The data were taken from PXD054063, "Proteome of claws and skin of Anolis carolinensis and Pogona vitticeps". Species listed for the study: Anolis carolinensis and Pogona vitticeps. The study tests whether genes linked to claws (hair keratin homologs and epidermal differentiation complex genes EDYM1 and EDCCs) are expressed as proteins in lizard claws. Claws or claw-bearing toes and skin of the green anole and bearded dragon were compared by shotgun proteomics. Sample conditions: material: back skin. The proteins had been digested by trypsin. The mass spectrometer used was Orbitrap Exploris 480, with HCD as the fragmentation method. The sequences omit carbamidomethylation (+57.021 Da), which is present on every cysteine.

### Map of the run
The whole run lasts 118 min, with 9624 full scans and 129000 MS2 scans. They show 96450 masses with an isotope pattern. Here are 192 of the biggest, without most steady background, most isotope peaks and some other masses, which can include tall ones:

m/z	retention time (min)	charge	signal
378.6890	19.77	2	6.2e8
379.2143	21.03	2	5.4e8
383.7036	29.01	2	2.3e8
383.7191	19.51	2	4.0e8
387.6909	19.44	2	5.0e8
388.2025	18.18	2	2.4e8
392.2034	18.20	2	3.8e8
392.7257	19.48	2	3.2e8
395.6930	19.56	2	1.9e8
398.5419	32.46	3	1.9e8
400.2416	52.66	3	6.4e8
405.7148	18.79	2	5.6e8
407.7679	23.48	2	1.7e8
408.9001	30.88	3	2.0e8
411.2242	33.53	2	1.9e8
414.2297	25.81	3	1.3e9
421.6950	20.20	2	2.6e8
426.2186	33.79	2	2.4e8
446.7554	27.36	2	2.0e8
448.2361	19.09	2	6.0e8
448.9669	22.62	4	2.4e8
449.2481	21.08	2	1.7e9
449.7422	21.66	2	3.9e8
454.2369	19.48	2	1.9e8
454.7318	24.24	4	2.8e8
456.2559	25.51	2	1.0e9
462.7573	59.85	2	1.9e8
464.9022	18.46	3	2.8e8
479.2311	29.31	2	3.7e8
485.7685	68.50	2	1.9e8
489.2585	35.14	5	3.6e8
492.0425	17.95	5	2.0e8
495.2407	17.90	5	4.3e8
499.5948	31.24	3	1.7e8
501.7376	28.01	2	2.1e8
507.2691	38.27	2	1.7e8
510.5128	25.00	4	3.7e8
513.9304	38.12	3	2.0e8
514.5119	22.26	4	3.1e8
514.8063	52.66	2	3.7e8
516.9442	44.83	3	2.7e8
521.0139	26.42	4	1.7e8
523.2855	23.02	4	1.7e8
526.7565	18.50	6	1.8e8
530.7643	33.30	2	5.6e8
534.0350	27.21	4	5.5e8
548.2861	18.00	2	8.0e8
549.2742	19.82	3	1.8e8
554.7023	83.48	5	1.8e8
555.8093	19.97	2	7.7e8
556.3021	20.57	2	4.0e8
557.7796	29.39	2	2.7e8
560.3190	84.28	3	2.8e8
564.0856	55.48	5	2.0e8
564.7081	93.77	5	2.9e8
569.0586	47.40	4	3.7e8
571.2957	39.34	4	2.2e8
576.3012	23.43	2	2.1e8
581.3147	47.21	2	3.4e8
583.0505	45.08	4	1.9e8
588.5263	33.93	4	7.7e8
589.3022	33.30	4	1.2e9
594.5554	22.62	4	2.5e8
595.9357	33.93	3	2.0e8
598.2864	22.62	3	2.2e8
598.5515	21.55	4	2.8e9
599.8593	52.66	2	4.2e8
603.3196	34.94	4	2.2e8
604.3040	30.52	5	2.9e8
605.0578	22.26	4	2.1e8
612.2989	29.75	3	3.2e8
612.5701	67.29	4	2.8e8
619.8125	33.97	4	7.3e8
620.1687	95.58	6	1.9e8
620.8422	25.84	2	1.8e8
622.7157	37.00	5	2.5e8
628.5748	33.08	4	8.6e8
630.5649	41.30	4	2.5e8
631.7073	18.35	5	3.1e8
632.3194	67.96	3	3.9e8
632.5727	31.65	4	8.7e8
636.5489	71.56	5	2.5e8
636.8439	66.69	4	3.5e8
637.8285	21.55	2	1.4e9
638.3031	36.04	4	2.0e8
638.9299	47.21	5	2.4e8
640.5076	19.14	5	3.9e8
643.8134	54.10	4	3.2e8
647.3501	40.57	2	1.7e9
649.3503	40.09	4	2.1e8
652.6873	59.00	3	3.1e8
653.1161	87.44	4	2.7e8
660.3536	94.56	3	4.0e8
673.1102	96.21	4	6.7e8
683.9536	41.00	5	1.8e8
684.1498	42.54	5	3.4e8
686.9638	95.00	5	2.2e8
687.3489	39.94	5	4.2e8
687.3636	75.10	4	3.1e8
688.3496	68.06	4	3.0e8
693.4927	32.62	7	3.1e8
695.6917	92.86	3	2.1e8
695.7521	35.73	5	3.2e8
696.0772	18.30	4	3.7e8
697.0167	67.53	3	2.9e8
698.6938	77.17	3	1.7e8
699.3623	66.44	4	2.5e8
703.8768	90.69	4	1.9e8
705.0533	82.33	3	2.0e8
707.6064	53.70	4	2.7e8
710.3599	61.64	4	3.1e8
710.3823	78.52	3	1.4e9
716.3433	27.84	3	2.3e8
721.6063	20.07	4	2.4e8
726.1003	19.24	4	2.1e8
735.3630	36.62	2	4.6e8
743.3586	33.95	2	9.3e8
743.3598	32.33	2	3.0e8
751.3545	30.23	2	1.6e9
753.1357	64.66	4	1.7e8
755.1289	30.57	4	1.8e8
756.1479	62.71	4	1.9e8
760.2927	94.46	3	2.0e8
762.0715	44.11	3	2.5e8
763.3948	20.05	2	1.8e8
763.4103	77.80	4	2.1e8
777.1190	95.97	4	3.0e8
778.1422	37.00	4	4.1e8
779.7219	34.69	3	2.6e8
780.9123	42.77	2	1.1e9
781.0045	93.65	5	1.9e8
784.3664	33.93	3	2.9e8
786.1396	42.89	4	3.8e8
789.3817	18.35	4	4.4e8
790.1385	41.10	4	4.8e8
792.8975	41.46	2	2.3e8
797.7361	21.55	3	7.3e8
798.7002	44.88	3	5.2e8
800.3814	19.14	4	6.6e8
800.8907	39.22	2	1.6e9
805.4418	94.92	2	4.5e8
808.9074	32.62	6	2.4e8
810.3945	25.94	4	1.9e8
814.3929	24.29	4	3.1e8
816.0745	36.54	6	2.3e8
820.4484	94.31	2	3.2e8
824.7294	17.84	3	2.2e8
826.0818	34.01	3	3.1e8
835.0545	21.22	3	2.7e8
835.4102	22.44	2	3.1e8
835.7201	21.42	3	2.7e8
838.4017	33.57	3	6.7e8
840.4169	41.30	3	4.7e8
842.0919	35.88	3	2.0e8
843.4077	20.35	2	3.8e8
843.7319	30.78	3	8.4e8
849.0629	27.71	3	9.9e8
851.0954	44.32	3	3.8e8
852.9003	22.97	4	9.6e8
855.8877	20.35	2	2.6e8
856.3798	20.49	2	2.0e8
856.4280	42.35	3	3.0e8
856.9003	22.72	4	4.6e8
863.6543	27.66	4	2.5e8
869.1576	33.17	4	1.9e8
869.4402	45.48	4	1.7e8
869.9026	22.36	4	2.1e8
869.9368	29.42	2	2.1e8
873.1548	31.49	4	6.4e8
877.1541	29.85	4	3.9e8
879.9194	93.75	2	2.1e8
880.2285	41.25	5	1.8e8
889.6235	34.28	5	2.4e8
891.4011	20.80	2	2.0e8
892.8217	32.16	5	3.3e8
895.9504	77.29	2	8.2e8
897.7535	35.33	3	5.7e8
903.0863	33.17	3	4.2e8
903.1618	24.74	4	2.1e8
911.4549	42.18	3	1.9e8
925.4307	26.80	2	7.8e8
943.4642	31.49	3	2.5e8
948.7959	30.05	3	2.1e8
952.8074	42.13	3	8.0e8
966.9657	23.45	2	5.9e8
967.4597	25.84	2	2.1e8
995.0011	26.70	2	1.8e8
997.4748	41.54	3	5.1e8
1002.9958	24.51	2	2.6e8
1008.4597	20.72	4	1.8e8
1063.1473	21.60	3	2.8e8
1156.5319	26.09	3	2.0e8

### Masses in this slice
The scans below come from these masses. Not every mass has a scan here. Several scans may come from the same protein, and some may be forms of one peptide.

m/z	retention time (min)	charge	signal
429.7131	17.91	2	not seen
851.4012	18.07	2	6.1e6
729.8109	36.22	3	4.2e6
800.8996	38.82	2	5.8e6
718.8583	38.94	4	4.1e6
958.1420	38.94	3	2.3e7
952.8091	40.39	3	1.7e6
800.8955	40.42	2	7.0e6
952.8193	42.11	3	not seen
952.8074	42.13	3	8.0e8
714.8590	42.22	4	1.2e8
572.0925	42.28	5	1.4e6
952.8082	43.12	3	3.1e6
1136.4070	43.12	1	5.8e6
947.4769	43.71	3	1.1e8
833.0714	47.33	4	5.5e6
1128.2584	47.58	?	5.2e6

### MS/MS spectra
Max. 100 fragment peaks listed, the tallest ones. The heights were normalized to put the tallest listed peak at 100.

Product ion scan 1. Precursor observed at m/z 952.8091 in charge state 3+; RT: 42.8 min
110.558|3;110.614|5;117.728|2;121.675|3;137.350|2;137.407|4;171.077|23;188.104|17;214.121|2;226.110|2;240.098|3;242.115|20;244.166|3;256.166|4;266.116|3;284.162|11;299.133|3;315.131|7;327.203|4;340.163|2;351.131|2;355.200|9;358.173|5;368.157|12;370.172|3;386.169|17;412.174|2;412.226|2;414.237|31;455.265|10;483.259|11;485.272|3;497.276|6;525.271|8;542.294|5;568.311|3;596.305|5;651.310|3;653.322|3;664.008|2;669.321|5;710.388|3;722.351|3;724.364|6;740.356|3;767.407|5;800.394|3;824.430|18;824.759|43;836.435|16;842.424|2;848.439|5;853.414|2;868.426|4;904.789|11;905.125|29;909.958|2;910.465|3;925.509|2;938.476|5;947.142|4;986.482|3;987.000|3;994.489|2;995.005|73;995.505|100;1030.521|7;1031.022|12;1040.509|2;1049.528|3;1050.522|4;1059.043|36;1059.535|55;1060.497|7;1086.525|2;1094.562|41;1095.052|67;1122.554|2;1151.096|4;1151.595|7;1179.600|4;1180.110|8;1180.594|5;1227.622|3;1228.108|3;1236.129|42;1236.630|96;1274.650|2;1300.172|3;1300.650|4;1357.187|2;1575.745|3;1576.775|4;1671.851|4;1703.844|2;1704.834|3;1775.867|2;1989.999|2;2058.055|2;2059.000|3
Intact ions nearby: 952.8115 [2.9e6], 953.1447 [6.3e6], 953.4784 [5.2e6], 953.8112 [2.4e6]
Labelled peaks: y2 = 244.166, y4 = 414.237, y5 = 485.272, y6 = 542.294, y8 = 710.388, y9 = 767.407, y12 = 1049.528, y12 2+ = 525.271, y15 = 1274.650, y19 = 1671.851, y19 2+ = 836.435, y20 2+ = 909.958, y21 2+ = 938.476, y22 2+ = 995.005, y23 2+ = 1030.521, y24 2+ = 1059.043, y25 2+ = 1094.562, y26 2+ = 1151.096, y27 2+ = 1179.600, y28 2+ = 1236.129, y30 2+ = 1300.172, y31 3+ = 904.789, b4 = 315.131, b5 = 386.169, b8 = 669.321, b9 = 740.356, b11 = 868.426, b26 2+ = 1122.554, y3-NH3 = 284.162, y7-NH3 = 596.305, y22-NH3 2+ = 986.482, y24-NH3 2+ = 1050.522, y28-NH3 2+ = 1227.622, b3-H2O = 240.098, b5-H2O = 368.157, b8-H2O = 651.310, b9-H2O = 722.351, a5 = 358.173, precursor-NH3 3+ = 947.142, P[Oxidation]GA internal = 242.115, GAP[Oxidation]G internal = 299.133, GPQG internal = 340.163, AP[Oxidation]GI internal = 355.200, P[Oxidation]GIAGA internal = 483.259, y31 3+ iso1 = 905.125, y20 2+ iso1 = 910.465, y22 2+ iso1 = 995.505, y23 2+ iso1 = 1031.022, y26 2+ iso1 = 1151.595, y27 2+ iso1 = 1180.110, y28 2+ iso1 = 1236.630
Best hit: GSP[Oxidation]GAP[Oxidation]GIAGAP[Oxidation]GFP[Oxidation]GARGPAGPQGPAGAP[Oxidation]GPK (prob. 0.70)
Source protein: Collagen alpha-1(I) chain isoform X1 (COL1A1, A0A6J0TM70), if the peptide is right

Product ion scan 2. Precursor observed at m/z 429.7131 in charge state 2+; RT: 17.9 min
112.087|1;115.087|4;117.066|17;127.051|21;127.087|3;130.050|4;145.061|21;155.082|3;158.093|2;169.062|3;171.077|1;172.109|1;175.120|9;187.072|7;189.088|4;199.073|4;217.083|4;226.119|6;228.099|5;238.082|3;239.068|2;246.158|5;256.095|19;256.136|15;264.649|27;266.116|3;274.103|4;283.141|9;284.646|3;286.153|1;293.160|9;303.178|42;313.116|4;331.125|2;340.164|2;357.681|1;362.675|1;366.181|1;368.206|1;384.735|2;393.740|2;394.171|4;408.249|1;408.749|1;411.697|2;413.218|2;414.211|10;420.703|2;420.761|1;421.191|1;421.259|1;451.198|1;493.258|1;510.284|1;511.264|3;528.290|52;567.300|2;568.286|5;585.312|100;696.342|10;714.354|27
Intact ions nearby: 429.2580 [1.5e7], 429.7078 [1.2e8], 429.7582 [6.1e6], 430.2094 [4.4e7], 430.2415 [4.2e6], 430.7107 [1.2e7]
Labelled peaks: y1 = 175.120, y2 = 246.158, y3 = 303.178, y5 = 528.290, y5 2+ = 264.649, y6 = 585.312, y6 2+ = 293.160, y7 = 714.354, y7 2+ = 357.681, b2 = 145.061, b3 = 274.103, b4 = 331.125, y1-NH3 = 158.093, y3-NH3 = 286.153, y4-NH3 = 414.211, y5-NH3 = 511.264, y5-NH3 2+ = 256.136, y6-NH3 = 568.286, y6-NH3 2+ = 284.646, y7-H2O = 696.342, b2-H2O = 127.051, b3-H2O = 256.095, b4-H2O = 313.116, a2 = 117.066, precursor-H2O 2+ = 420.703, precursor-NH3 2+ = 421.191, GP-CO internal = 127.087, GP internal = 155.082, EG-H2O internal = 169.062, EG internal = 187.072, SE-CO internal = 189.088, SE-H2O internal = 199.073, SE internal = 217.083, PQ internal = 226.119, GPQ internal = 283.141, GPQG internal = 340.164, imm(R-NH3) = 112.087
Best hit: GSEGPQGAR (prob. 0.90)
Source protein: Collagen alpha-1(I) chain isoform X1 (COL1A1, A0A6J0TM70)

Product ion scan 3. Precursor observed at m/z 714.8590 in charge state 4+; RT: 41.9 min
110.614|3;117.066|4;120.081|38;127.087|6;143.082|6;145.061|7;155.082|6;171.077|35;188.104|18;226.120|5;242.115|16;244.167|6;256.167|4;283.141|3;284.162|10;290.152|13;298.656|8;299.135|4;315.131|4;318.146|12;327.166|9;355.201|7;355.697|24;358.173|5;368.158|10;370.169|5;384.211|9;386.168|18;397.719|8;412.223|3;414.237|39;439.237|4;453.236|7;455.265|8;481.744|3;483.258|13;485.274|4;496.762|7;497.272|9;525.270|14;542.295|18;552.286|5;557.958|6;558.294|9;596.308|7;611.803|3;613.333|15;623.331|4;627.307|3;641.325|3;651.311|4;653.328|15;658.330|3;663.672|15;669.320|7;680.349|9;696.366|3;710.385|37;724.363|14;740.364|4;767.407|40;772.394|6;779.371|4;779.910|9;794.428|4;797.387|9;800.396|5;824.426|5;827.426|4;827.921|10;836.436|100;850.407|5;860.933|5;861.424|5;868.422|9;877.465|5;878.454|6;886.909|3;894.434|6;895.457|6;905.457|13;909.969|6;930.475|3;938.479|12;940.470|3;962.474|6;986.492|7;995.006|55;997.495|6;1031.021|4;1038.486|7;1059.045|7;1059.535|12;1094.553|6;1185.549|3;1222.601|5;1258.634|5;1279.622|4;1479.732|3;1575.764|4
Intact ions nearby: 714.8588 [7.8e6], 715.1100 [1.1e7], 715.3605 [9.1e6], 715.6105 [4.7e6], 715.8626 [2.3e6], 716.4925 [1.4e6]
Labelled peaks: y2 = 244.167, y4 = 414.237, y5 = 485.274, y6 = 542.295, y7 = 613.333, y8 = 710.385, y8 2+ = 355.697, y9 = 767.407, y9 2+ = 384.211, y10 = 895.457, y11 2+ = 496.762, y12 2+ = 525.270, y18 2+ = 779.910, y19 2+ = 836.436, y19 3+ = 557.958, y20 2+ = 909.969, y21 2+ = 938.479, y22 2+ = 995.006, y22 3+ = 663.672, y24 2+ = 1059.045, y25 2+ = 1094.553, y28 3+ = 824.426, b2 = 145.061, b4 = 315.131, b5 = 386.168, b8 = 669.320, b9 = 740.364, b10 = 797.387, b11 = 868.422, b13 = 1038.486, b14 = 1185.549, y3-NH3 = 284.162, y7-NH3 = 596.308, y7-NH3 2+ = 298.656, y13-NH3 2+ = 552.286, y19-NH3 2+ = 827.921, y22-NH3 2+ = 986.492, b5-H2O = 368.158, b8-H2O = 651.311, b10-H2O = 779.371, b11-H2O = 850.407, a2 = 117.066, a5 = 358.173, a8 = 641.325, GP-CO internal = 127.087, P[Oxidation]G-CO internal = 143.082, GP internal = 155.082, P[Oxidation]G internal = 171.077, PQ internal = 226.120, P[Oxidation]GA internal = 242.115, GPQ internal = 283.141, GAP[Oxidation]G internal = 299.135, P[Oxidation]GF internal = 318.146, AP[Oxidation]GI internal = 355.201, P[Oxidation]GIAG internal = 412.223, P[Oxidation]GIAGA internal = 483.258, imm(F) = 120.081, y19 3+ iso1 = 558.294
Best hit: GSP[Oxidation]GAP[Oxidation]GIAGAP[Oxidation]GFP[Oxidation]GARGPAGPQGPAGAP[Oxidation]GPK (prob. 0.65)
Source protein: Collagen alpha-1(I) chain isoform X1 (COL1A1, A0A6J0TM70), if the peptide is right

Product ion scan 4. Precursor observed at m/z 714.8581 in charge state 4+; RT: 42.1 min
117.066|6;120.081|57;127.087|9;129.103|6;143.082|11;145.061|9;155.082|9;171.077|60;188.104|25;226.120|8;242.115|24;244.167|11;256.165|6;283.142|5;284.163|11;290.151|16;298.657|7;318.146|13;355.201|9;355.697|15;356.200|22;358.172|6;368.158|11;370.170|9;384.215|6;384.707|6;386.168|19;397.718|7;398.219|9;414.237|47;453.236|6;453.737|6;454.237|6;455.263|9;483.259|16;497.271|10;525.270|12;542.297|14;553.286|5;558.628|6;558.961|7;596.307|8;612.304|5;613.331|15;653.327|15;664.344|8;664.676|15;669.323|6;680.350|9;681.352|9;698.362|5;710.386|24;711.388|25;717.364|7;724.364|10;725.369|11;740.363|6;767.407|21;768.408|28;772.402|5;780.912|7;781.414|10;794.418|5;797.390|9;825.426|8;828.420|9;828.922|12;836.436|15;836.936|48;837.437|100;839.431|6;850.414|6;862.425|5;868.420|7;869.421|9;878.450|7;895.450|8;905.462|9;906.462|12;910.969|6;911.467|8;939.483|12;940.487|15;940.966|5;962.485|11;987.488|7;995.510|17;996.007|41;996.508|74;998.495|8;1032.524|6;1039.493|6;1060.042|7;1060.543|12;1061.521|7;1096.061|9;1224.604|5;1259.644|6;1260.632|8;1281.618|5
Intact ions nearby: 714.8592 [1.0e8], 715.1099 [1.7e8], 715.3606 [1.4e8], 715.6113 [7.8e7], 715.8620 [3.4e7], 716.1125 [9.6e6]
Labelled peaks: y2 = 244.167, y4 = 414.237, y6 = 542.297, y7 = 613.331, y8 = 710.386, y8 2+ = 355.697, y9 = 767.407, y12 2+ = 525.270, y19 2+ = 836.436, b2 = 145.061, b5 = 386.168, b8 = 669.323, b9 = 740.363, b10 = 797.390, b11 = 868.420, y1-H2O = 129.103, y3-NH3 = 284.163, y7-NH3 = 596.307, y7-NH3 2+ = 298.657, y12-NH3 = 1032.524, b5-H2O = 368.158, b11-H2O = 850.414, a2 = 117.066, a5 = 358.172, GPA internal = 226.120, P[Oxidation]GA internal = 242.115, GPQ internal = 283.142, P[Oxidation]GF internal = 318.146, AP[Oxidation]GI internal = 355.201, P[Oxidation]GAR internal = 398.219, P[Oxidation]GIAGA internal = 483.259, imm(F) = 120.081
Best hit: GSP[Oxidation]GAP[Oxidation]GIAGAP[Oxidation]GFP[Oxidation]GARGPAGPQGPAGAP[Oxidation]GPK (prob. 0.35)
Source protein: Collagen alpha-1(I) chain isoform X1 (COL1A1, A0A6J0TM70), if the peptide is right

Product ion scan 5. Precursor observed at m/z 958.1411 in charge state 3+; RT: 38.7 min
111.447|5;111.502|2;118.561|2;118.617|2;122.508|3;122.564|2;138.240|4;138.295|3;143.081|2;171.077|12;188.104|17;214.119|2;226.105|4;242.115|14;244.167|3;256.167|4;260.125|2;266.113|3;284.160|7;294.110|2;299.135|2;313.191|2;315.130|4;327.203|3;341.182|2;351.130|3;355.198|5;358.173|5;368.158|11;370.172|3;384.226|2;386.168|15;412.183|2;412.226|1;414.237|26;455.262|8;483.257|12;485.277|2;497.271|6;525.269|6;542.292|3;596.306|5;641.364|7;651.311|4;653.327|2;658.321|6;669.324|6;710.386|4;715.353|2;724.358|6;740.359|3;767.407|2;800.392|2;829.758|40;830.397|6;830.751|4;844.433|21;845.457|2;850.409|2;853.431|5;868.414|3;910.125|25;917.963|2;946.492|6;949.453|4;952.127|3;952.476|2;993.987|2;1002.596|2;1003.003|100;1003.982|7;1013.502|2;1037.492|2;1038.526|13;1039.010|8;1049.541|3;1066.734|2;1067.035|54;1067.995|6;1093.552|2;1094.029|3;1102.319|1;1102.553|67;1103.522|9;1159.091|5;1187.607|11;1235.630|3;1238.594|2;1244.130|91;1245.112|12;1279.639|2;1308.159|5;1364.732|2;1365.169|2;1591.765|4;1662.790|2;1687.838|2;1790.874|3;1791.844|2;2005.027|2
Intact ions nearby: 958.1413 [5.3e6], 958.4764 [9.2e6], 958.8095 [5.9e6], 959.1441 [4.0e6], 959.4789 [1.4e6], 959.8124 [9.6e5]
Labelled peaks: y2 = 244.167, y4 = 414.237, y5 = 485.277, y6 = 542.292, y8 = 710.386, y9 = 767.407, y12 = 1049.541, y12 2+ = 525.269, y19 = 1687.838, y19 2+ = 844.433, y20 2+ = 917.963, y21 2+ = 946.492, y22 2+ = 1003.003, y23 2+ = 1038.526, y24 2+ = 1067.035, y25 2+ = 1102.553, y26 2+ = 1159.091, y27 2+ = 1187.607, y28 2+ = 1244.130, y29 2+ = 1279.639, y30 2+ = 1308.159, y31 3+ = 910.125, b4 = 315.130, b5 = 386.168, b8 = 669.324, b9 = 740.359, b11 = 868.414, y3-NH3 = 284.160, y7-NH3 = 596.306, y25-NH3 2+ = 1094.029, y28-NH3 2+ = 1235.630, b5-H2O = 368.158, b8-H2O = 651.311, b11-H2O = 850.409, a5 = 358.173, precursor-H2O 3+ = 952.127, precursor-NH3 3+ = 952.476, P[Oxidation]G-CO internal = 143.081, P[Oxidation]G internal = 171.077, P[Oxidation]GA internal = 242.115, GAP[Oxidation]G internal = 299.135, IAGA internal = 313.191, AP[Oxidation]GI internal = 355.198, P[Oxidation]GAP[Oxidation]G internal = 412.183, P[Oxidation]GIAGA internal = 483.257
Best hit: GSP[Oxidation]GAP[Oxidation]GIAGAP[Oxidation]GFP[Oxidation]GARGP[Oxidation]AGPQGPAGAP[Oxidation]GPK (prob. 0.70)
Source protein: Collagen alpha-1(I) chain isoform X1 (COL1A1, A0A6J0TM70), if the peptide is right

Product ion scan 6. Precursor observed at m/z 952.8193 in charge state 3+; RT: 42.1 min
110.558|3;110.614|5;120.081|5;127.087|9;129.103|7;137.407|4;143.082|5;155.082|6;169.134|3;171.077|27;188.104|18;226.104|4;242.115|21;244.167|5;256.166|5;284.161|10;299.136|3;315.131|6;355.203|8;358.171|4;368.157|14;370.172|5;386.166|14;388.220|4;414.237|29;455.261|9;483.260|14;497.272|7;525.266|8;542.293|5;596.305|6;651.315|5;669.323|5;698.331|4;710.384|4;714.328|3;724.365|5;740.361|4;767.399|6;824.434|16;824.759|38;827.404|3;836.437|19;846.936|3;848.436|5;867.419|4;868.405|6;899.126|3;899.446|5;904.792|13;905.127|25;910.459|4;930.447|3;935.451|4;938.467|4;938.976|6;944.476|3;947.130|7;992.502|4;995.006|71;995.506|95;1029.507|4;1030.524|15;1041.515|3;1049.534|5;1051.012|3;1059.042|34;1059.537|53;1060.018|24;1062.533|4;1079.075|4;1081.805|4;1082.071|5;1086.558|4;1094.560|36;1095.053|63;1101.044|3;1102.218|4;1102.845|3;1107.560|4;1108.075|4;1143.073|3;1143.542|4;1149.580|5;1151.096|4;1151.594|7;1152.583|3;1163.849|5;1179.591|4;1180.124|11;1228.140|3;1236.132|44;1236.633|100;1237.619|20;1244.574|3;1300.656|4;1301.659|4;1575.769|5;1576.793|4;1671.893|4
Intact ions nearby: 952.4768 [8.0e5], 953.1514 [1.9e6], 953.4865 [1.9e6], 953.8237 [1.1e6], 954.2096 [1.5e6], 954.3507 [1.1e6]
Labelled peaks: y2 = 244.167, y4 = 414.237, y6 = 542.293, y8 = 710.384, y9 = 767.399, y11 = 992.502, y12 = 1049.534, y12 2+ = 525.266, y19 2+ = 836.437, y21 2+ = 938.467, y22 2+ = 995.006, y23 2+ = 1030.524, y24 2+ = 1059.042, y25 2+ = 1094.560, y26 2+ = 1151.096, y27 2+ = 1179.591, y28 2+ = 1236.132, y31 3+ = 904.792, b4 = 315.131, b5 = 386.166, b8 = 669.323, b9 = 740.361, b11 = 868.405, y1-H2O = 129.103, y3-NH3 = 284.161, y7-NH3 = 596.305, b5-H2O = 368.157, b8-H2O = 651.315, a5 = 358.171, precursor-NH3 3+ = 947.130, P[Oxidation]GA internal = 242.115, GAP[Oxidation]G internal = 299.136, P[Oxidation]GIAGA internal = 483.260, imm(F) = 120.081, y31 3+ iso1 = 905.127, y21 2+ iso1 = 938.976, y22 2+ iso1 = 995.506, y24 2+ iso1 = 1059.537, y25 2+ iso1 = 1095.053, y26 2+ iso1 = 1151.594, y28 2+ iso1 = 1236.633
Best hit: GSP[Oxidation]GAP[Oxidation]GIAGAP[Oxidation]GFP[Oxidation]GARGPAGPQGPAGAP[Oxidation]GPK (prob. 0.30)
Source protein: Collagen alpha-1(I) chain isoform X1 (COL1A1, A0A6J0TM70), if the peptide is right

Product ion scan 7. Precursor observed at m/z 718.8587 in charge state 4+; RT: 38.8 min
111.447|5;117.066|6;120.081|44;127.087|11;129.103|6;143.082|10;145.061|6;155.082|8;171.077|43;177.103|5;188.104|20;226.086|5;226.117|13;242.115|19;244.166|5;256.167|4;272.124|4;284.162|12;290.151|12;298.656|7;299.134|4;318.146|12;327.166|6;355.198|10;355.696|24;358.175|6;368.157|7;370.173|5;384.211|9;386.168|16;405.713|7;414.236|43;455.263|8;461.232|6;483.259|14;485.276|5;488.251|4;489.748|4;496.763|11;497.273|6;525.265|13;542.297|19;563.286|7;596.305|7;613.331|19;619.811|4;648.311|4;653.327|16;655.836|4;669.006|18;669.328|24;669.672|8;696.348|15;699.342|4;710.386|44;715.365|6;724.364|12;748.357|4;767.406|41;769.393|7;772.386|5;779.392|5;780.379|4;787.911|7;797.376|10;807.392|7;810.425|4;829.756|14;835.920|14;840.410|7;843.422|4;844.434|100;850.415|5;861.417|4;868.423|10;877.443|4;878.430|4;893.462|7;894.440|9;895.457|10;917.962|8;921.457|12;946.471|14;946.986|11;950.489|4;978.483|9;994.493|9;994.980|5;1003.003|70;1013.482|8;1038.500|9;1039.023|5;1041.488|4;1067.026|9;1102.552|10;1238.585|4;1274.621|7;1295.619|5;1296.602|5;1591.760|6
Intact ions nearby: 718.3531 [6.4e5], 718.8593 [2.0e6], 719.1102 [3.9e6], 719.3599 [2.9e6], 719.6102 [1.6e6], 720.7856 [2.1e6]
Labelled peaks: y2 = 244.166, y4 = 414.236, y5 = 485.276, y6 = 542.297, y7 = 613.331, y8 = 710.386, y8 2+ = 355.696, y9 = 767.406, y9 2+ = 384.211, y10 = 895.457, y11 2+ = 496.763, y12 2+ = 525.265, y18 2+ = 787.911, y19 2+ = 844.434, y19 3+ = 563.286, y20 2+ = 917.962, y21 2+ = 946.471, y22 2+ = 1003.003, y22 3+ = 669.006, y24 2+ = 1067.026, y25 2+ = 1102.552, y28 3+ = 829.756, b2 = 145.061, b5 = 386.168, b8 = 669.328, b10 = 797.376, b11 = 868.423, b13 = 1038.500, y1-H2O = 129.103, y3-NH3 = 284.162, y7-NH3 = 596.305, y7-NH3 2+ = 298.656, y10-NH3 = 878.430, y11-NH3 2+ = 488.251, y16-NH3 2+ = 715.365, y18-NH3 2+ = 779.392, y19-NH3 2+ = 835.920, y22-NH3 2+ = 994.493, b5-H2O = 368.157, b11-H2O = 850.415, a2 = 117.066, a5 = 358.175, GP-CO internal = 127.087, P[Oxidation]G-CO internal = 143.082, GP internal = 155.082, P[Oxidation]G internal = 171.077, PQ internal = 226.117, P[Oxidation]GA internal = 242.115, GAP[Oxidation]G internal = 299.134, P[Oxidation]GF internal = 318.146, AP[Oxidation]GI internal = 355.198, P[Oxidation]GIAGA internal = 483.259, imm(F) = 120.081
Best hit: GSP[Oxidation]GAP[Oxidation]GIAGAP[Oxidation]GFP[Oxidation]GARGP[Oxidation]AGPQGPAGAP[Oxidation]GPK (prob. 0.55)
Source protein: Collagen alpha-1(I) chain isoform X1 (COL1A1, A0A6J0TM70), if the peptide is right

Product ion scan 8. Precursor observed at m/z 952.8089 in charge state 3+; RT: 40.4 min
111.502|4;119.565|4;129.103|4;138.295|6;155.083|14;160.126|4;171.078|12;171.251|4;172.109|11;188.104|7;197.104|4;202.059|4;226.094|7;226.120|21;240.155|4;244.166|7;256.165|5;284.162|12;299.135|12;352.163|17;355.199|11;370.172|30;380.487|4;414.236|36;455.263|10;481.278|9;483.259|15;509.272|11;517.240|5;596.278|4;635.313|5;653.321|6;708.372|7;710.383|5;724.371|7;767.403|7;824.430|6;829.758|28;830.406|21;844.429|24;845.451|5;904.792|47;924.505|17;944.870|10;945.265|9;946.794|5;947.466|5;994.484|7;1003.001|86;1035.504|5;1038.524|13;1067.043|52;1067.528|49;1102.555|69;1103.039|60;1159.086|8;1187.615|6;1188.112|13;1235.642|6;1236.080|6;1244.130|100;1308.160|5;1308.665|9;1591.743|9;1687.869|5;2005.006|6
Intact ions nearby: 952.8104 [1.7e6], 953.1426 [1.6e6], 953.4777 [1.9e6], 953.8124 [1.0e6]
Labelled peaks: y2 = 244.166, y4 = 414.236, y8 = 710.383, y9 = 767.403, y19 = 1687.869, y19 2+ = 844.429, y22 = 2005.006, y22 2+ = 1003.001, y23 2+ = 1038.524, y24 2+ = 1067.043, y25 2+ = 1102.555, y26 2+ = 1159.086, y27 2+ = 1187.615, y28 2+ = 1244.130, y30 2+ = 1308.160, y31 3+ = 904.792, b4 = 299.135, b5 = 370.172, b8 = 653.321, b9 = 724.371, y1-H2O = 129.103, y3-NH3 = 284.162, y22-NH3 2+ = 994.484, b5-H2O = 352.163, b8-H2O = 635.313, b12-H2O = 947.466, precursor-H2O 3+ = 946.794, PG internal = 155.083, P[Oxidation]G internal = 171.078, PQ internal = 226.120, AP[Oxidation]GI internal = 355.199, P[Oxidation]GIAGA internal = 483.259, PGAP[Oxidation]GI internal = 509.272, y27 2+ iso1 = 1188.112, y30 2+ iso1 = 1308.665
Best hit: GSPGAP[Oxidation]GIAGAP[Oxidation]GFP[Oxidation]GARGP[Oxidation]AGPQGPAGAP[Oxidation]GPK (prob. 0.20) or GSPGAP[Oxidation]GIAGAP[Oxidation]GFP[Oxidation]GARGPAGP[Oxidation]QGPAGAP[Oxidation]GPK (prob. 0.20)
Source protein: Collagen alpha-1(I) chain isoform X1 (COL1A1, A0A6J0TM70), if the peptide is right

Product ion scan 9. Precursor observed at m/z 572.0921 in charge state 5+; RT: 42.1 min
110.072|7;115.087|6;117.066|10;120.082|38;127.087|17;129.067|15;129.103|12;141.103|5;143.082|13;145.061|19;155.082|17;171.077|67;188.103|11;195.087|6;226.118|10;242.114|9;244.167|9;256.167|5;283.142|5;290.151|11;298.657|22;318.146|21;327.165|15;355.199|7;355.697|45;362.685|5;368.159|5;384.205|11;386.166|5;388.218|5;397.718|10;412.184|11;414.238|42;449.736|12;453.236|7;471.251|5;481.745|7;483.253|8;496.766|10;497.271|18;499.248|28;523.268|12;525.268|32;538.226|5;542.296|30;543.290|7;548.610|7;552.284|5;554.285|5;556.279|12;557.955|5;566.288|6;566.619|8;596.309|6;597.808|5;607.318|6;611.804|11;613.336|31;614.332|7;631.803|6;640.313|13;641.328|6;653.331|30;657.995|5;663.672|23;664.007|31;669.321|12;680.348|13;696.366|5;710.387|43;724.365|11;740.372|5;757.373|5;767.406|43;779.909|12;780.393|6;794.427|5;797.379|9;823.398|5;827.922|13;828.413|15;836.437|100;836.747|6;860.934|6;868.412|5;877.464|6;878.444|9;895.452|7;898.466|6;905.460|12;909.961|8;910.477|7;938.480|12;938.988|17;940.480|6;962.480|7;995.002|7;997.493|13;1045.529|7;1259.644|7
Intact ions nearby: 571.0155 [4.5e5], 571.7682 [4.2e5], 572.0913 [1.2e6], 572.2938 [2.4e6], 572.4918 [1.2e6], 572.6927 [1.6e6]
Labelled peaks: y2 = 244.167, y4 = 414.238, y6 = 542.296, y7 = 613.336, y8 = 710.387, y8 2+ = 355.697, y9 = 767.406, y9 2+ = 384.205, y10 = 895.452, y11 2+ = 496.766, y12 2+ = 525.268, y18 2+ = 779.909, y19 2+ = 836.437, y19 3+ = 557.955, y20 2+ = 909.961, y21 2+ = 938.480, y22 2+ = 995.002, y22 3+ = 663.672, b2 = 145.061, b5 = 386.166, b8 = 669.321, b9 = 740.372, b10 = 797.379, b11 = 868.412, y1-H2O = 129.103, y7-NH3 = 596.309, y7-NH3 2+ = 298.657, y10-NH3 = 878.444, y13-NH3 2+ = 552.284, y19-NH3 2+ = 827.922, b5-H2O = 368.159, b7-H2O = 538.226, a2 = 117.066, a8 = 641.328, GP-CO internal = 127.087, GA internal = 129.067, P[Oxidation]G-CO internal = 143.082, GP internal = 155.082, P[Oxidation]G internal = 171.077, PQ internal = 226.118, P[Oxidation]GA internal = 242.114, GPQ internal = 283.142, P[Oxidation]GF internal = 318.146, AP[Oxidation]GI internal = 355.199, P[Oxidation]GAP[Oxidation]G internal = 412.184, imm(F) = 120.082, y22 3+ iso1 = 664.007, y21 2+ iso1 = 938.988
Best hit: GSP[Oxidation]GAP[Oxidation]GIAGAP[Oxidation]GFP[Oxidation]GARGPAGPQGPAGAP[Oxidation]GPK (prob. 0.70)
Source protein: Collagen alpha-1(I) chain isoform X1 (COL1A1, A0A6J0TM70), if the peptide is right

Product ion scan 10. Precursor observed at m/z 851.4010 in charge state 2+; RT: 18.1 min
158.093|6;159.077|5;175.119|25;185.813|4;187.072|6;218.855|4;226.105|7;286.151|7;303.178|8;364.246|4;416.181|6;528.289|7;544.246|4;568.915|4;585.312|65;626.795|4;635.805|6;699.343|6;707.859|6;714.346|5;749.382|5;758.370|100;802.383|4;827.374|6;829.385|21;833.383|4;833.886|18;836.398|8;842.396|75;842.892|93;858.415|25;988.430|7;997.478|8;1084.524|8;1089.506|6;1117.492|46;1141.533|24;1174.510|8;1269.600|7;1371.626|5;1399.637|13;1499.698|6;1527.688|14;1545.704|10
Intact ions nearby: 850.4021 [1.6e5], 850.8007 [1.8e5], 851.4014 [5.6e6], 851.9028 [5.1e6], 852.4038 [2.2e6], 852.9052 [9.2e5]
Against scan 2, the neutral mass is about 843.38 Da heavier. Recurring here: scan 2's y1, y3, y5, y6 and y7. Moved by the same mass: that scan's b3 to 1117.492 (b12 here), b4 to 1174.510 (b13 here).
Labelled peaks: y1 = 175.119, y3 = 303.178, y5 = 528.289, y6 = 585.312, y7 = 714.346, y9 = 858.415, y16 2+ = 758.370, b2 = 187.072, b5 = 416.181, b6 = 544.246, b12 = 1117.492, b13 = 1174.510, b15 = 1399.637, b17 = 1527.688, y1-NH3 = 158.093, y3-NH3 = 286.151, y10-NH3 = 997.478, y11-NH3 = 1084.524, y12-NH3 = 1141.533, y13-NH3 = 1269.600, y15-NH3 2+ = 699.343, b9-NH3 = 827.374, a2 = 159.077, a15 = 1371.626, a17 = 1499.698, precursor-H2O 2+ = 842.396, precursor-NH3 2+ = 842.892
Best hit: GETGAQGSRGSEGPQGAR (prob. 0.99)
Source protein: Collagen alpha-1(I) chain isoform X1 (COL1A1, A0A6J0TM70)

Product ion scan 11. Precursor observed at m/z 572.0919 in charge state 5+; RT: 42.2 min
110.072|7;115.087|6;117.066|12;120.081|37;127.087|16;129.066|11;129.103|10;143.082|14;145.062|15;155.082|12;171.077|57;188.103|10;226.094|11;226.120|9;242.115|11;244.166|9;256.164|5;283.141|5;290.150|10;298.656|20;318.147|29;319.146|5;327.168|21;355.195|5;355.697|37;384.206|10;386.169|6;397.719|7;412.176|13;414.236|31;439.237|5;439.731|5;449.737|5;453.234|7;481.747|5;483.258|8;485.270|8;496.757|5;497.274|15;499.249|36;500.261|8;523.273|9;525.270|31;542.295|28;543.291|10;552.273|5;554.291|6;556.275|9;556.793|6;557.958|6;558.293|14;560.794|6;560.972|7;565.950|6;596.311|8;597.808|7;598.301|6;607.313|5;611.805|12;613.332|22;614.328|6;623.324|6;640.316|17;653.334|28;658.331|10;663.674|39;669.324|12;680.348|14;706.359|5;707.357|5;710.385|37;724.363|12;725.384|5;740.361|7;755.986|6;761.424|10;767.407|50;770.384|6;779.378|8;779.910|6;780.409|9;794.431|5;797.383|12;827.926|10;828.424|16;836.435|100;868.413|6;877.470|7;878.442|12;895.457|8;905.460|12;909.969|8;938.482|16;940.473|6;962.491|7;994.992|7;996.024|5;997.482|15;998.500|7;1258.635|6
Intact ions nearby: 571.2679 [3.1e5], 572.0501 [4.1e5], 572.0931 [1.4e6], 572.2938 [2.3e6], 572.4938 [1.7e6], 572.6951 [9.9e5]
Labelled peaks: y2 = 244.166, y4 = 414.236, y5 = 485.270, y6 = 542.295, y7 = 613.332, y8 = 710.385, y8 2+ = 355.697, y9 = 767.407, y9 2+ = 384.206, y10 = 895.457, y11 2+ = 496.757, y12 2+ = 525.270, y13 2+ = 560.794, y18 2+ = 779.910, y19 2+ = 836.435, y19 3+ = 557.958, y20 2+ = 909.969, y21 2+ = 938.482, y22 2+ = 994.992, y22 3+ = 663.674, y24 3+ = 706.359, b2 = 145.062, b5 = 386.169, b8 = 669.324, b9 = 740.361, b10 = 797.383, b11 = 868.413, y1-H2O = 129.103, y7-NH3 = 596.311, y7-NH3 2+ = 298.656, y10-NH3 = 878.442, y13-NH3 2+ = 552.273, y19-NH3 2+ = 827.926, b10-H2O = 779.378, a2 = 117.066, GP-CO internal = 127.087, GA internal = 129.066, P[Oxidation]G-CO internal = 143.082, GP internal = 155.082, P[Oxidation]G internal = 171.077, PQ internal = 226.120, P[Oxidation]GA internal = 242.115, GPQ internal = 283.141, P[Oxidation]GF internal = 318.147, P[Oxidation]GIAGA internal = 483.258, imm(F) = 120.081, y18 2+ iso1 = 780.409, y19-NH3 2+ iso1 = 828.424
Best hit: GSP[Oxidation]GAP[Oxidation]GIAGAP[Oxidation]GFP[Oxidation]GARGPAGPQGPAGAP[Oxidation]GPK (prob. 0.70)
Source protein: Collagen alpha-1(I) chain isoform X1 (COL1A1, A0A6J0TM70), if the peptide is right

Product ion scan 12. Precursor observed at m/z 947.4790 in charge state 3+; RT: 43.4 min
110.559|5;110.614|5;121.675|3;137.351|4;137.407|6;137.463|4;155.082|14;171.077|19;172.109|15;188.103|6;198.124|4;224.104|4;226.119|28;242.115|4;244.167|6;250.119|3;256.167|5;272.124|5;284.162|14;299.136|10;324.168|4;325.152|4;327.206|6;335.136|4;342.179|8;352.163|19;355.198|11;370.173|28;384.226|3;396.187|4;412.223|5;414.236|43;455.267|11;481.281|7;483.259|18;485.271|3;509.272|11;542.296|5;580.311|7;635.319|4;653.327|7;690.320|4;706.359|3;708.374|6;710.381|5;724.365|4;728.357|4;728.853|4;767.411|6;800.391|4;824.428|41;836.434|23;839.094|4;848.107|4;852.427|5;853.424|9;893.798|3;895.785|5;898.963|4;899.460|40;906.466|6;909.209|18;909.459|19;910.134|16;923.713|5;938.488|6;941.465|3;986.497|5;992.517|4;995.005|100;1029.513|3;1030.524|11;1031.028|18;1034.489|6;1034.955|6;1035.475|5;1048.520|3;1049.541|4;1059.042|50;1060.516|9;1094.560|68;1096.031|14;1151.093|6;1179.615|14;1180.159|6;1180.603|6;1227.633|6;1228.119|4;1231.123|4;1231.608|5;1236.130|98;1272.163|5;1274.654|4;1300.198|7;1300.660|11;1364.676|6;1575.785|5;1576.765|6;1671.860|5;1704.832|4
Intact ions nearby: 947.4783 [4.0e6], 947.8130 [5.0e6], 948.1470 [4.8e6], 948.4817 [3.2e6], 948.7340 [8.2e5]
Labelled peaks: y2 = 244.167, y4 = 414.236, y5 = 485.271, y6 = 542.296, y8 = 710.381, y9 = 767.411, y11 = 992.517, y12 = 1049.541, y15 = 1274.654, y19 = 1671.860, y19 2+ = 836.434, y21 2+ = 938.488, y22 2+ = 995.005, y23 2+ = 1030.524, y24 2+ = 1059.042, y25 2+ = 1094.560, y26 2+ = 1151.093, y27 2+ = 1179.615, y28 2+ = 1236.130, y31 3+ = 899.460, b3 = 242.115, b4 = 299.136, b5 = 370.173, b8 = 653.327, b9 = 724.365, b11 = 852.427, y3-NH3 = 284.162, y22-NH3 2+ = 986.497, b3-H2O = 224.104, b5-H2O = 352.163, b8-H2O = 635.319, b9-H2O = 706.359, a5 = 342.179, a11 = 824.428, precursor-H2O 3+ = 941.465, PG internal = 155.082, P[Oxidation]G internal = 171.077, PQ-CO internal = 198.124, PQ internal = 226.119, AP[Oxidation]GI internal = 355.198, PGAP[Oxidation]G internal = 396.187, P[Oxidation]GIAG internal = 412.223, P[Oxidation]GIAGA internal = 483.259, PGAP[Oxidation]GI internal = 509.272, y23 2+ iso1 = 1031.028
Best hit: GSPGAP[Oxidation]GIAGAP[Oxidation]GFP[Oxidation]GARGPAGPQGPAGAP[Oxidation]GPK (prob. 0.75)
Source protein: Collagen alpha-1(I) chain isoform X1 (COL1A1, A0A6J0TM70), if the peptide is right

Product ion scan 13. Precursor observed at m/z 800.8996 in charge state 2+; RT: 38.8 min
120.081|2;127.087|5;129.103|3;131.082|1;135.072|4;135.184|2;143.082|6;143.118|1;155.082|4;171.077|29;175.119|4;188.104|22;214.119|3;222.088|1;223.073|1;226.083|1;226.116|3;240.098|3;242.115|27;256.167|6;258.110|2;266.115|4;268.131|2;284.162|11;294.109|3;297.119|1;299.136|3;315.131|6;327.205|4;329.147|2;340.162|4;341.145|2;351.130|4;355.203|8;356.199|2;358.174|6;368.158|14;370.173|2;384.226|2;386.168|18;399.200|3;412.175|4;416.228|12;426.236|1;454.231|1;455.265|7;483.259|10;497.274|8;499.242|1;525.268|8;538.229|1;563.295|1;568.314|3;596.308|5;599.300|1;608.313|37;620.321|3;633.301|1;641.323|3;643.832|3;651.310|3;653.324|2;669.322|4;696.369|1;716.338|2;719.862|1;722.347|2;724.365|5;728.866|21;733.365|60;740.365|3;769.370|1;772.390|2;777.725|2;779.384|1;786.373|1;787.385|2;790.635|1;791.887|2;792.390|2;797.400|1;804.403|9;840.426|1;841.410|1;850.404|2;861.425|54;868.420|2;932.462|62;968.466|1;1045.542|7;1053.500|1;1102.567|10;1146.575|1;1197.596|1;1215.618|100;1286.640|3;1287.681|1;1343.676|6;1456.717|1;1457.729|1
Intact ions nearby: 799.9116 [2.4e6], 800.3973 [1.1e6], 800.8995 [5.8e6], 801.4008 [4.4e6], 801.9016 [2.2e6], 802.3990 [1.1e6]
Labelled peaks: y1 = 175.119, y4 = 416.228, y5 = 563.295, y6 = 620.321, y7 = 733.365, y8 = 804.403, y9 = 861.425, y10 = 932.462, y11 = 1045.542, y12 = 1102.567, y13 = 1215.618, y13 2+ = 608.313, y14 2+ = 643.832, y15 = 1343.676, y16 = 1456.717, y16 2+ = 728.866, y17 2+ = 772.390, b3 = 258.110, b4 = 315.131, b5 = 386.168, b8 = 669.322, b9 = 740.365, b11 = 868.420, y4-NH3 = 399.200, y7-NH3 = 716.338, b3-H2O = 240.098, b4-H2O = 297.119, b5-H2O = 368.158, b7-H2O = 538.229, b8-H2O = 651.310, b9-H2O = 722.347, b11-H2O = 850.404, a5 = 358.174, a11 = 840.426, precursor-H2O 2+ = 791.887, P[Oxidation]G-CO internal = 143.082, P[Oxidation]G internal = 171.077, P[Oxidation]GA internal = 242.115, P[Oxidation]GI internal = 284.162, GAP[Oxidation]G internal = 299.136, SP[Oxidation]GA internal = 329.147, P[Oxidation]GIAGA internal = 483.259, P[Oxidation]GAP[Oxidation]GI internal = 525.268, imm(F) = 120.081, precursor-H2O 2+ iso1 = 792.390, y16 iso1 = 1457.729
Best hit: GSP[Oxidation]GAP[Oxidation]GIAGAP[Oxidation]GFP[Oxidation]GAR (prob. 0.40)
Source protein: Collagen alpha-1(I) chain isoform X1 (COL1A1, A0A6J0TM70), if the peptide is right

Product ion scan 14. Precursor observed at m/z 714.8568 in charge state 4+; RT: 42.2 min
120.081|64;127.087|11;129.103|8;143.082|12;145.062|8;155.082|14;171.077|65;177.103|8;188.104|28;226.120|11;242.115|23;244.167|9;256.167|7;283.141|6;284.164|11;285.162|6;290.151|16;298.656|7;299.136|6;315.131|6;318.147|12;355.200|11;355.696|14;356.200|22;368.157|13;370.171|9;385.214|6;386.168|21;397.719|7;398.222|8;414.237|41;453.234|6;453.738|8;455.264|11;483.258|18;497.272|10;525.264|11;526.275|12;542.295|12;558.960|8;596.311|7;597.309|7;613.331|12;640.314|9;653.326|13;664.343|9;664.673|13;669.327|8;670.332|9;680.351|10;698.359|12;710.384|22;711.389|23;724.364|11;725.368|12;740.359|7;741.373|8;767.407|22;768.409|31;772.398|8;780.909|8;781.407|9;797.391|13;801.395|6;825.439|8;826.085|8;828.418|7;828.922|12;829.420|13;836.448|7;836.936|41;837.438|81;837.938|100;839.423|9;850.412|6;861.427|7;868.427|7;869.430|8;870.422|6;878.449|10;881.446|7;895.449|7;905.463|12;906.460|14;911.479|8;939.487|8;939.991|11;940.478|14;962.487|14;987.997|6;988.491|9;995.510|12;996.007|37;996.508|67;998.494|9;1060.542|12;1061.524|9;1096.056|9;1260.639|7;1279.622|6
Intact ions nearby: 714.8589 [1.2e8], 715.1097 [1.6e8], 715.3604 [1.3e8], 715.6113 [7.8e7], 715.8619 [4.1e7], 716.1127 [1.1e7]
Labelled peaks: y2 = 244.167, y4 = 414.237, y6 = 542.295, y7 = 613.331, y8 = 710.384, y8 2+ = 355.696, y9 = 767.407, y12 2+ = 525.264, y19 2+ = 836.448, b2 = 145.062, b4 = 315.131, b5 = 386.168, b8 = 669.327, b9 = 740.359, b10 = 797.391, b11 = 868.427, y1-H2O = 129.103, y3-NH3 = 284.164, y7-NH3 = 596.311, y7-NH3 2+ = 298.656, y10-NH3 = 878.449, b5-H2O = 368.157, b11-H2O = 850.412, GPA internal = 226.120, P[Oxidation]GA internal = 242.115, GPQ internal = 283.141, GAP[Oxidation]G internal = 299.136, P[Oxidation]GF internal = 318.147, AP[Oxidation]GI internal = 355.200, P[Oxidation]GIAGA internal = 483.258, imm(F) = 120.081
Best hit: GSP[Oxidation]GAP[Oxidation]GIAGAP[Oxidation]GFP[Oxidation]GARGPAGPQGPAGAP[Oxidation]GPK (prob. 0.35)
Source protein: Collagen alpha-1(I) chain isoform X1 (COL1A1, A0A6J0TM70), if the peptide is right

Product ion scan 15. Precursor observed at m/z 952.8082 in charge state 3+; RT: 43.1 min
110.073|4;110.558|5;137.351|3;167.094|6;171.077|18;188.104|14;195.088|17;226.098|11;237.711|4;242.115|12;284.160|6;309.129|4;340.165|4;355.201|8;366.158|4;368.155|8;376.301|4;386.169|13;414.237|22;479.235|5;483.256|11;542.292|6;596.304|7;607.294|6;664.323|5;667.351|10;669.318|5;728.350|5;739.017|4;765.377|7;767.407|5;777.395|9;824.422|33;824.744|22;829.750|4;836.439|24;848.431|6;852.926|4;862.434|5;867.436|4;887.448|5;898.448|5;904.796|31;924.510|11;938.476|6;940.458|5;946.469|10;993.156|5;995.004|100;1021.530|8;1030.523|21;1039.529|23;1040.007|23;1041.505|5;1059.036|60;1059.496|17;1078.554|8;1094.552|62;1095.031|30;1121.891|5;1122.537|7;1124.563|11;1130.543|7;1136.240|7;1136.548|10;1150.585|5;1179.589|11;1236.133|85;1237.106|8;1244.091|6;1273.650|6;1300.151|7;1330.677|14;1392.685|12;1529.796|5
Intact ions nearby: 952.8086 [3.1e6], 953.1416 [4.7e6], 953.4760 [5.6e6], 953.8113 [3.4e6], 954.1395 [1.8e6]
Labelled peaks: y4 = 414.237, y6 = 542.292, y9 = 767.407, y19 2+ = 836.439, y21 2+ = 938.476, y22 2+ = 995.004, y23 2+ = 1030.523, y24 2+ = 1059.036, y25 2+ = 1094.552, y27 2+ = 1179.589, y28 2+ = 1236.133, y30 2+ = 1300.151, y31 3+ = 904.796, b5 = 386.169, b8 = 669.318, b26 2+ = 1122.537, y3-NH3 = 284.160, y7-NH3 = 596.304, b5-H2O = 368.155, P[Oxidation]G internal = 171.077, P[Oxidation]GA internal = 242.115, GPQG internal = 340.165, AP[Oxidation]GI internal = 355.201, P[Oxidation]GIAGA internal = 483.256
Best hit: GSP[Oxidation]GAP[Oxidation]GIAGAP[Oxidation]GFP[Oxidation]GARGPAGPQGPAGAP[Oxidation]GPK (prob. 0.35)
Source protein: Collagen alpha-1(I) chain isoform X1 (COL1A1, A0A6J0TM70), if the peptide is right

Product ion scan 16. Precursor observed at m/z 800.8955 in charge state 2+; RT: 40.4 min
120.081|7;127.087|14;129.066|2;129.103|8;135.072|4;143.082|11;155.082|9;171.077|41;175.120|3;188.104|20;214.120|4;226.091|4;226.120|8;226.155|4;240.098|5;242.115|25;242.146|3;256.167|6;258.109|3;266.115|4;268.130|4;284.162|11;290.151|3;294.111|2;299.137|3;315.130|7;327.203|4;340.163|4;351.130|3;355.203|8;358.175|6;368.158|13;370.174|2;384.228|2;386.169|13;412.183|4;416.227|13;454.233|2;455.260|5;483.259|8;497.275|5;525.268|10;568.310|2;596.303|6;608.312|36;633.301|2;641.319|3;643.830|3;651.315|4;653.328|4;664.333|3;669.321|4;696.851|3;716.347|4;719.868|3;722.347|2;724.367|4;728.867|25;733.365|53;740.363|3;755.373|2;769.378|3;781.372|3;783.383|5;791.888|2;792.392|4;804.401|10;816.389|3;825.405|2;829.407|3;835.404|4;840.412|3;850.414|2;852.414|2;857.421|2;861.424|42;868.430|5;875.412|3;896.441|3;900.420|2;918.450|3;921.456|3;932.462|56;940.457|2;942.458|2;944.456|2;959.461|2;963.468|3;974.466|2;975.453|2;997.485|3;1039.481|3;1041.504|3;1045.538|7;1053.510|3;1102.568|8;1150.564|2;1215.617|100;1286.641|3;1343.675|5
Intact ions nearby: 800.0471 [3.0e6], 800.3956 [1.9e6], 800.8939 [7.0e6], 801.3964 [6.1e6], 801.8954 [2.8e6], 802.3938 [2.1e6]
Labelled peaks: y1 = 175.120, y4 = 416.227, y7 = 733.365, y8 = 804.401, y9 = 861.424, y10 = 932.462, y11 = 1045.538, y12 = 1102.568, y13 = 1215.617, y13 2+ = 608.312, y14 2+ = 643.830, y15 = 1343.675, y16 2+ = 728.867, b3 = 258.109, b4 = 315.130, b5 = 386.169, b8 = 669.321, b9 = 740.363, b3-H2O = 240.098, b5-H2O = 368.158, b8-H2O = 651.315, b9-H2O = 722.347, b11-H2O = 850.414, a5 = 358.175, precursor-H2O 2+ = 791.888, GA internal = 129.066, P[Oxidation]G-CO internal = 143.082, P[Oxidation]G internal = 171.077, P[Oxidation]GA internal = 242.115, P[Oxidation]GI internal = 284.162, GAP[Oxidation]G internal = 299.137, P[Oxidation]GAP[Oxidation]G internal = 412.183, P[Oxidation]GIAGA internal = 483.259, P[Oxidation]GAP[Oxidation]GI internal = 525.268, imm(F) = 120.081, precursor-H2O 2+ iso1 = 792.392
Best hit: GSP[Oxidation]GAP[Oxidation]GIAGAP[Oxidation]GFP[Oxidation]GAR (prob. 0.75)
Source protein: Collagen alpha-1(I) chain isoform X1 (COL1A1, A0A6J0TM70), if the peptide is right

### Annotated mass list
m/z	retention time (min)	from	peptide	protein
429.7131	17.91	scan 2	GSEGPQGAR	COL1A1
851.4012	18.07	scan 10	GETGAQGSRGSEGPQGAR	COL1A1
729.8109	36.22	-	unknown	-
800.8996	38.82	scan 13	GSP[Oxidation]GAP[Oxidation]GIAGAP[Oxidation]GFP[Oxidation]GAR (only a guess)	COL1A1, if the peptide is right
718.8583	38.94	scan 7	GSP[Oxidation]GAP[Oxidation]GIAGAP[Oxidation]GFP[Oxidation]GARGP[Oxidation]AGPQGPAGAP[Oxidation]GPK (uncertain)	COL1A1, if the peptide is right
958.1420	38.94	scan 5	GSP[Oxidation]GAP[Oxidation]GIAGAP[Oxidation]GFP[Oxidation]GARGP[Oxidation]AGPQGPAGAP[Oxidation]GPK (uncertain)	COL1A1, if the peptide is right
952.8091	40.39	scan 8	GSPGAP[Oxidation]GIAGAP[Oxidation]GFP[Oxidation]GARGP[Oxidation]AGPQGPAGAP[Oxidation]GPK (only a guess)	COL1A1, if the peptide is right
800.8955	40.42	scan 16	GSP[Oxidation]GAP[Oxidation]GIAGAP[Oxidation]GFP[Oxidation]GAR (uncertain)	COL1A1, if the peptide is right
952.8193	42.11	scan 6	GSP[Oxidation]GAP[Oxidation]GIAGAP[Oxidation]GFP[Oxidation]GARGPAGPQGPAGAP[Oxidation]GPK (only a guess)	COL1A1, if the peptide is right
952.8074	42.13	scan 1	GSP[Oxidation]GAP[Oxidation]GIAGAP[Oxidation]GFP[Oxidation]GARGPAGPQGPAGAP[Oxidation]GPK (uncertain)	COL1A1, if the peptide is right
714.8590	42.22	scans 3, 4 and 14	GSP[Oxidation]GAP[Oxidation]GIAGAP[Oxidation]GFP[Oxidation]GARGPAGPQGPAGAP[Oxidation]GPK (uncertain)	COL1A1, if the peptide is right
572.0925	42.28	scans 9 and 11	GSP[Oxidation]GAP[Oxidation]GIAGAP[Oxidation]GFP[Oxidation]GARGPAGPQGPAGAP[Oxidation]GPK (uncertain)	COL1A1, if the peptide is right
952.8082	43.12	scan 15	GSP[Oxidation]GAP[Oxidation]GIAGAP[Oxidation]GFP[Oxidation]GARGPAGPQGPAGAP[Oxidation]GPK (only a guess)	COL1A1, if the peptide is right
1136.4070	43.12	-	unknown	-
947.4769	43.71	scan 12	GSPGAP[Oxidation]GIAGAP[Oxidation]GFP[Oxidation]GARGPAGPQGPAGAP[Oxidation]GPK (uncertain)	COL1A1, if the peptide is right
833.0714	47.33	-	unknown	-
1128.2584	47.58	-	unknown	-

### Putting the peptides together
- Scans 2 and 10: 2 peptides of Collagen alpha-1(I) chain isoform X1 (COL1A1, A0A6J0TM70). These scans cover residues 343-360 of its 1453 residues. Scans 1, 3, 4, 5, 6, 7, 8, 9, 11, 12, 13, 14, 15 and 16 may belong here too.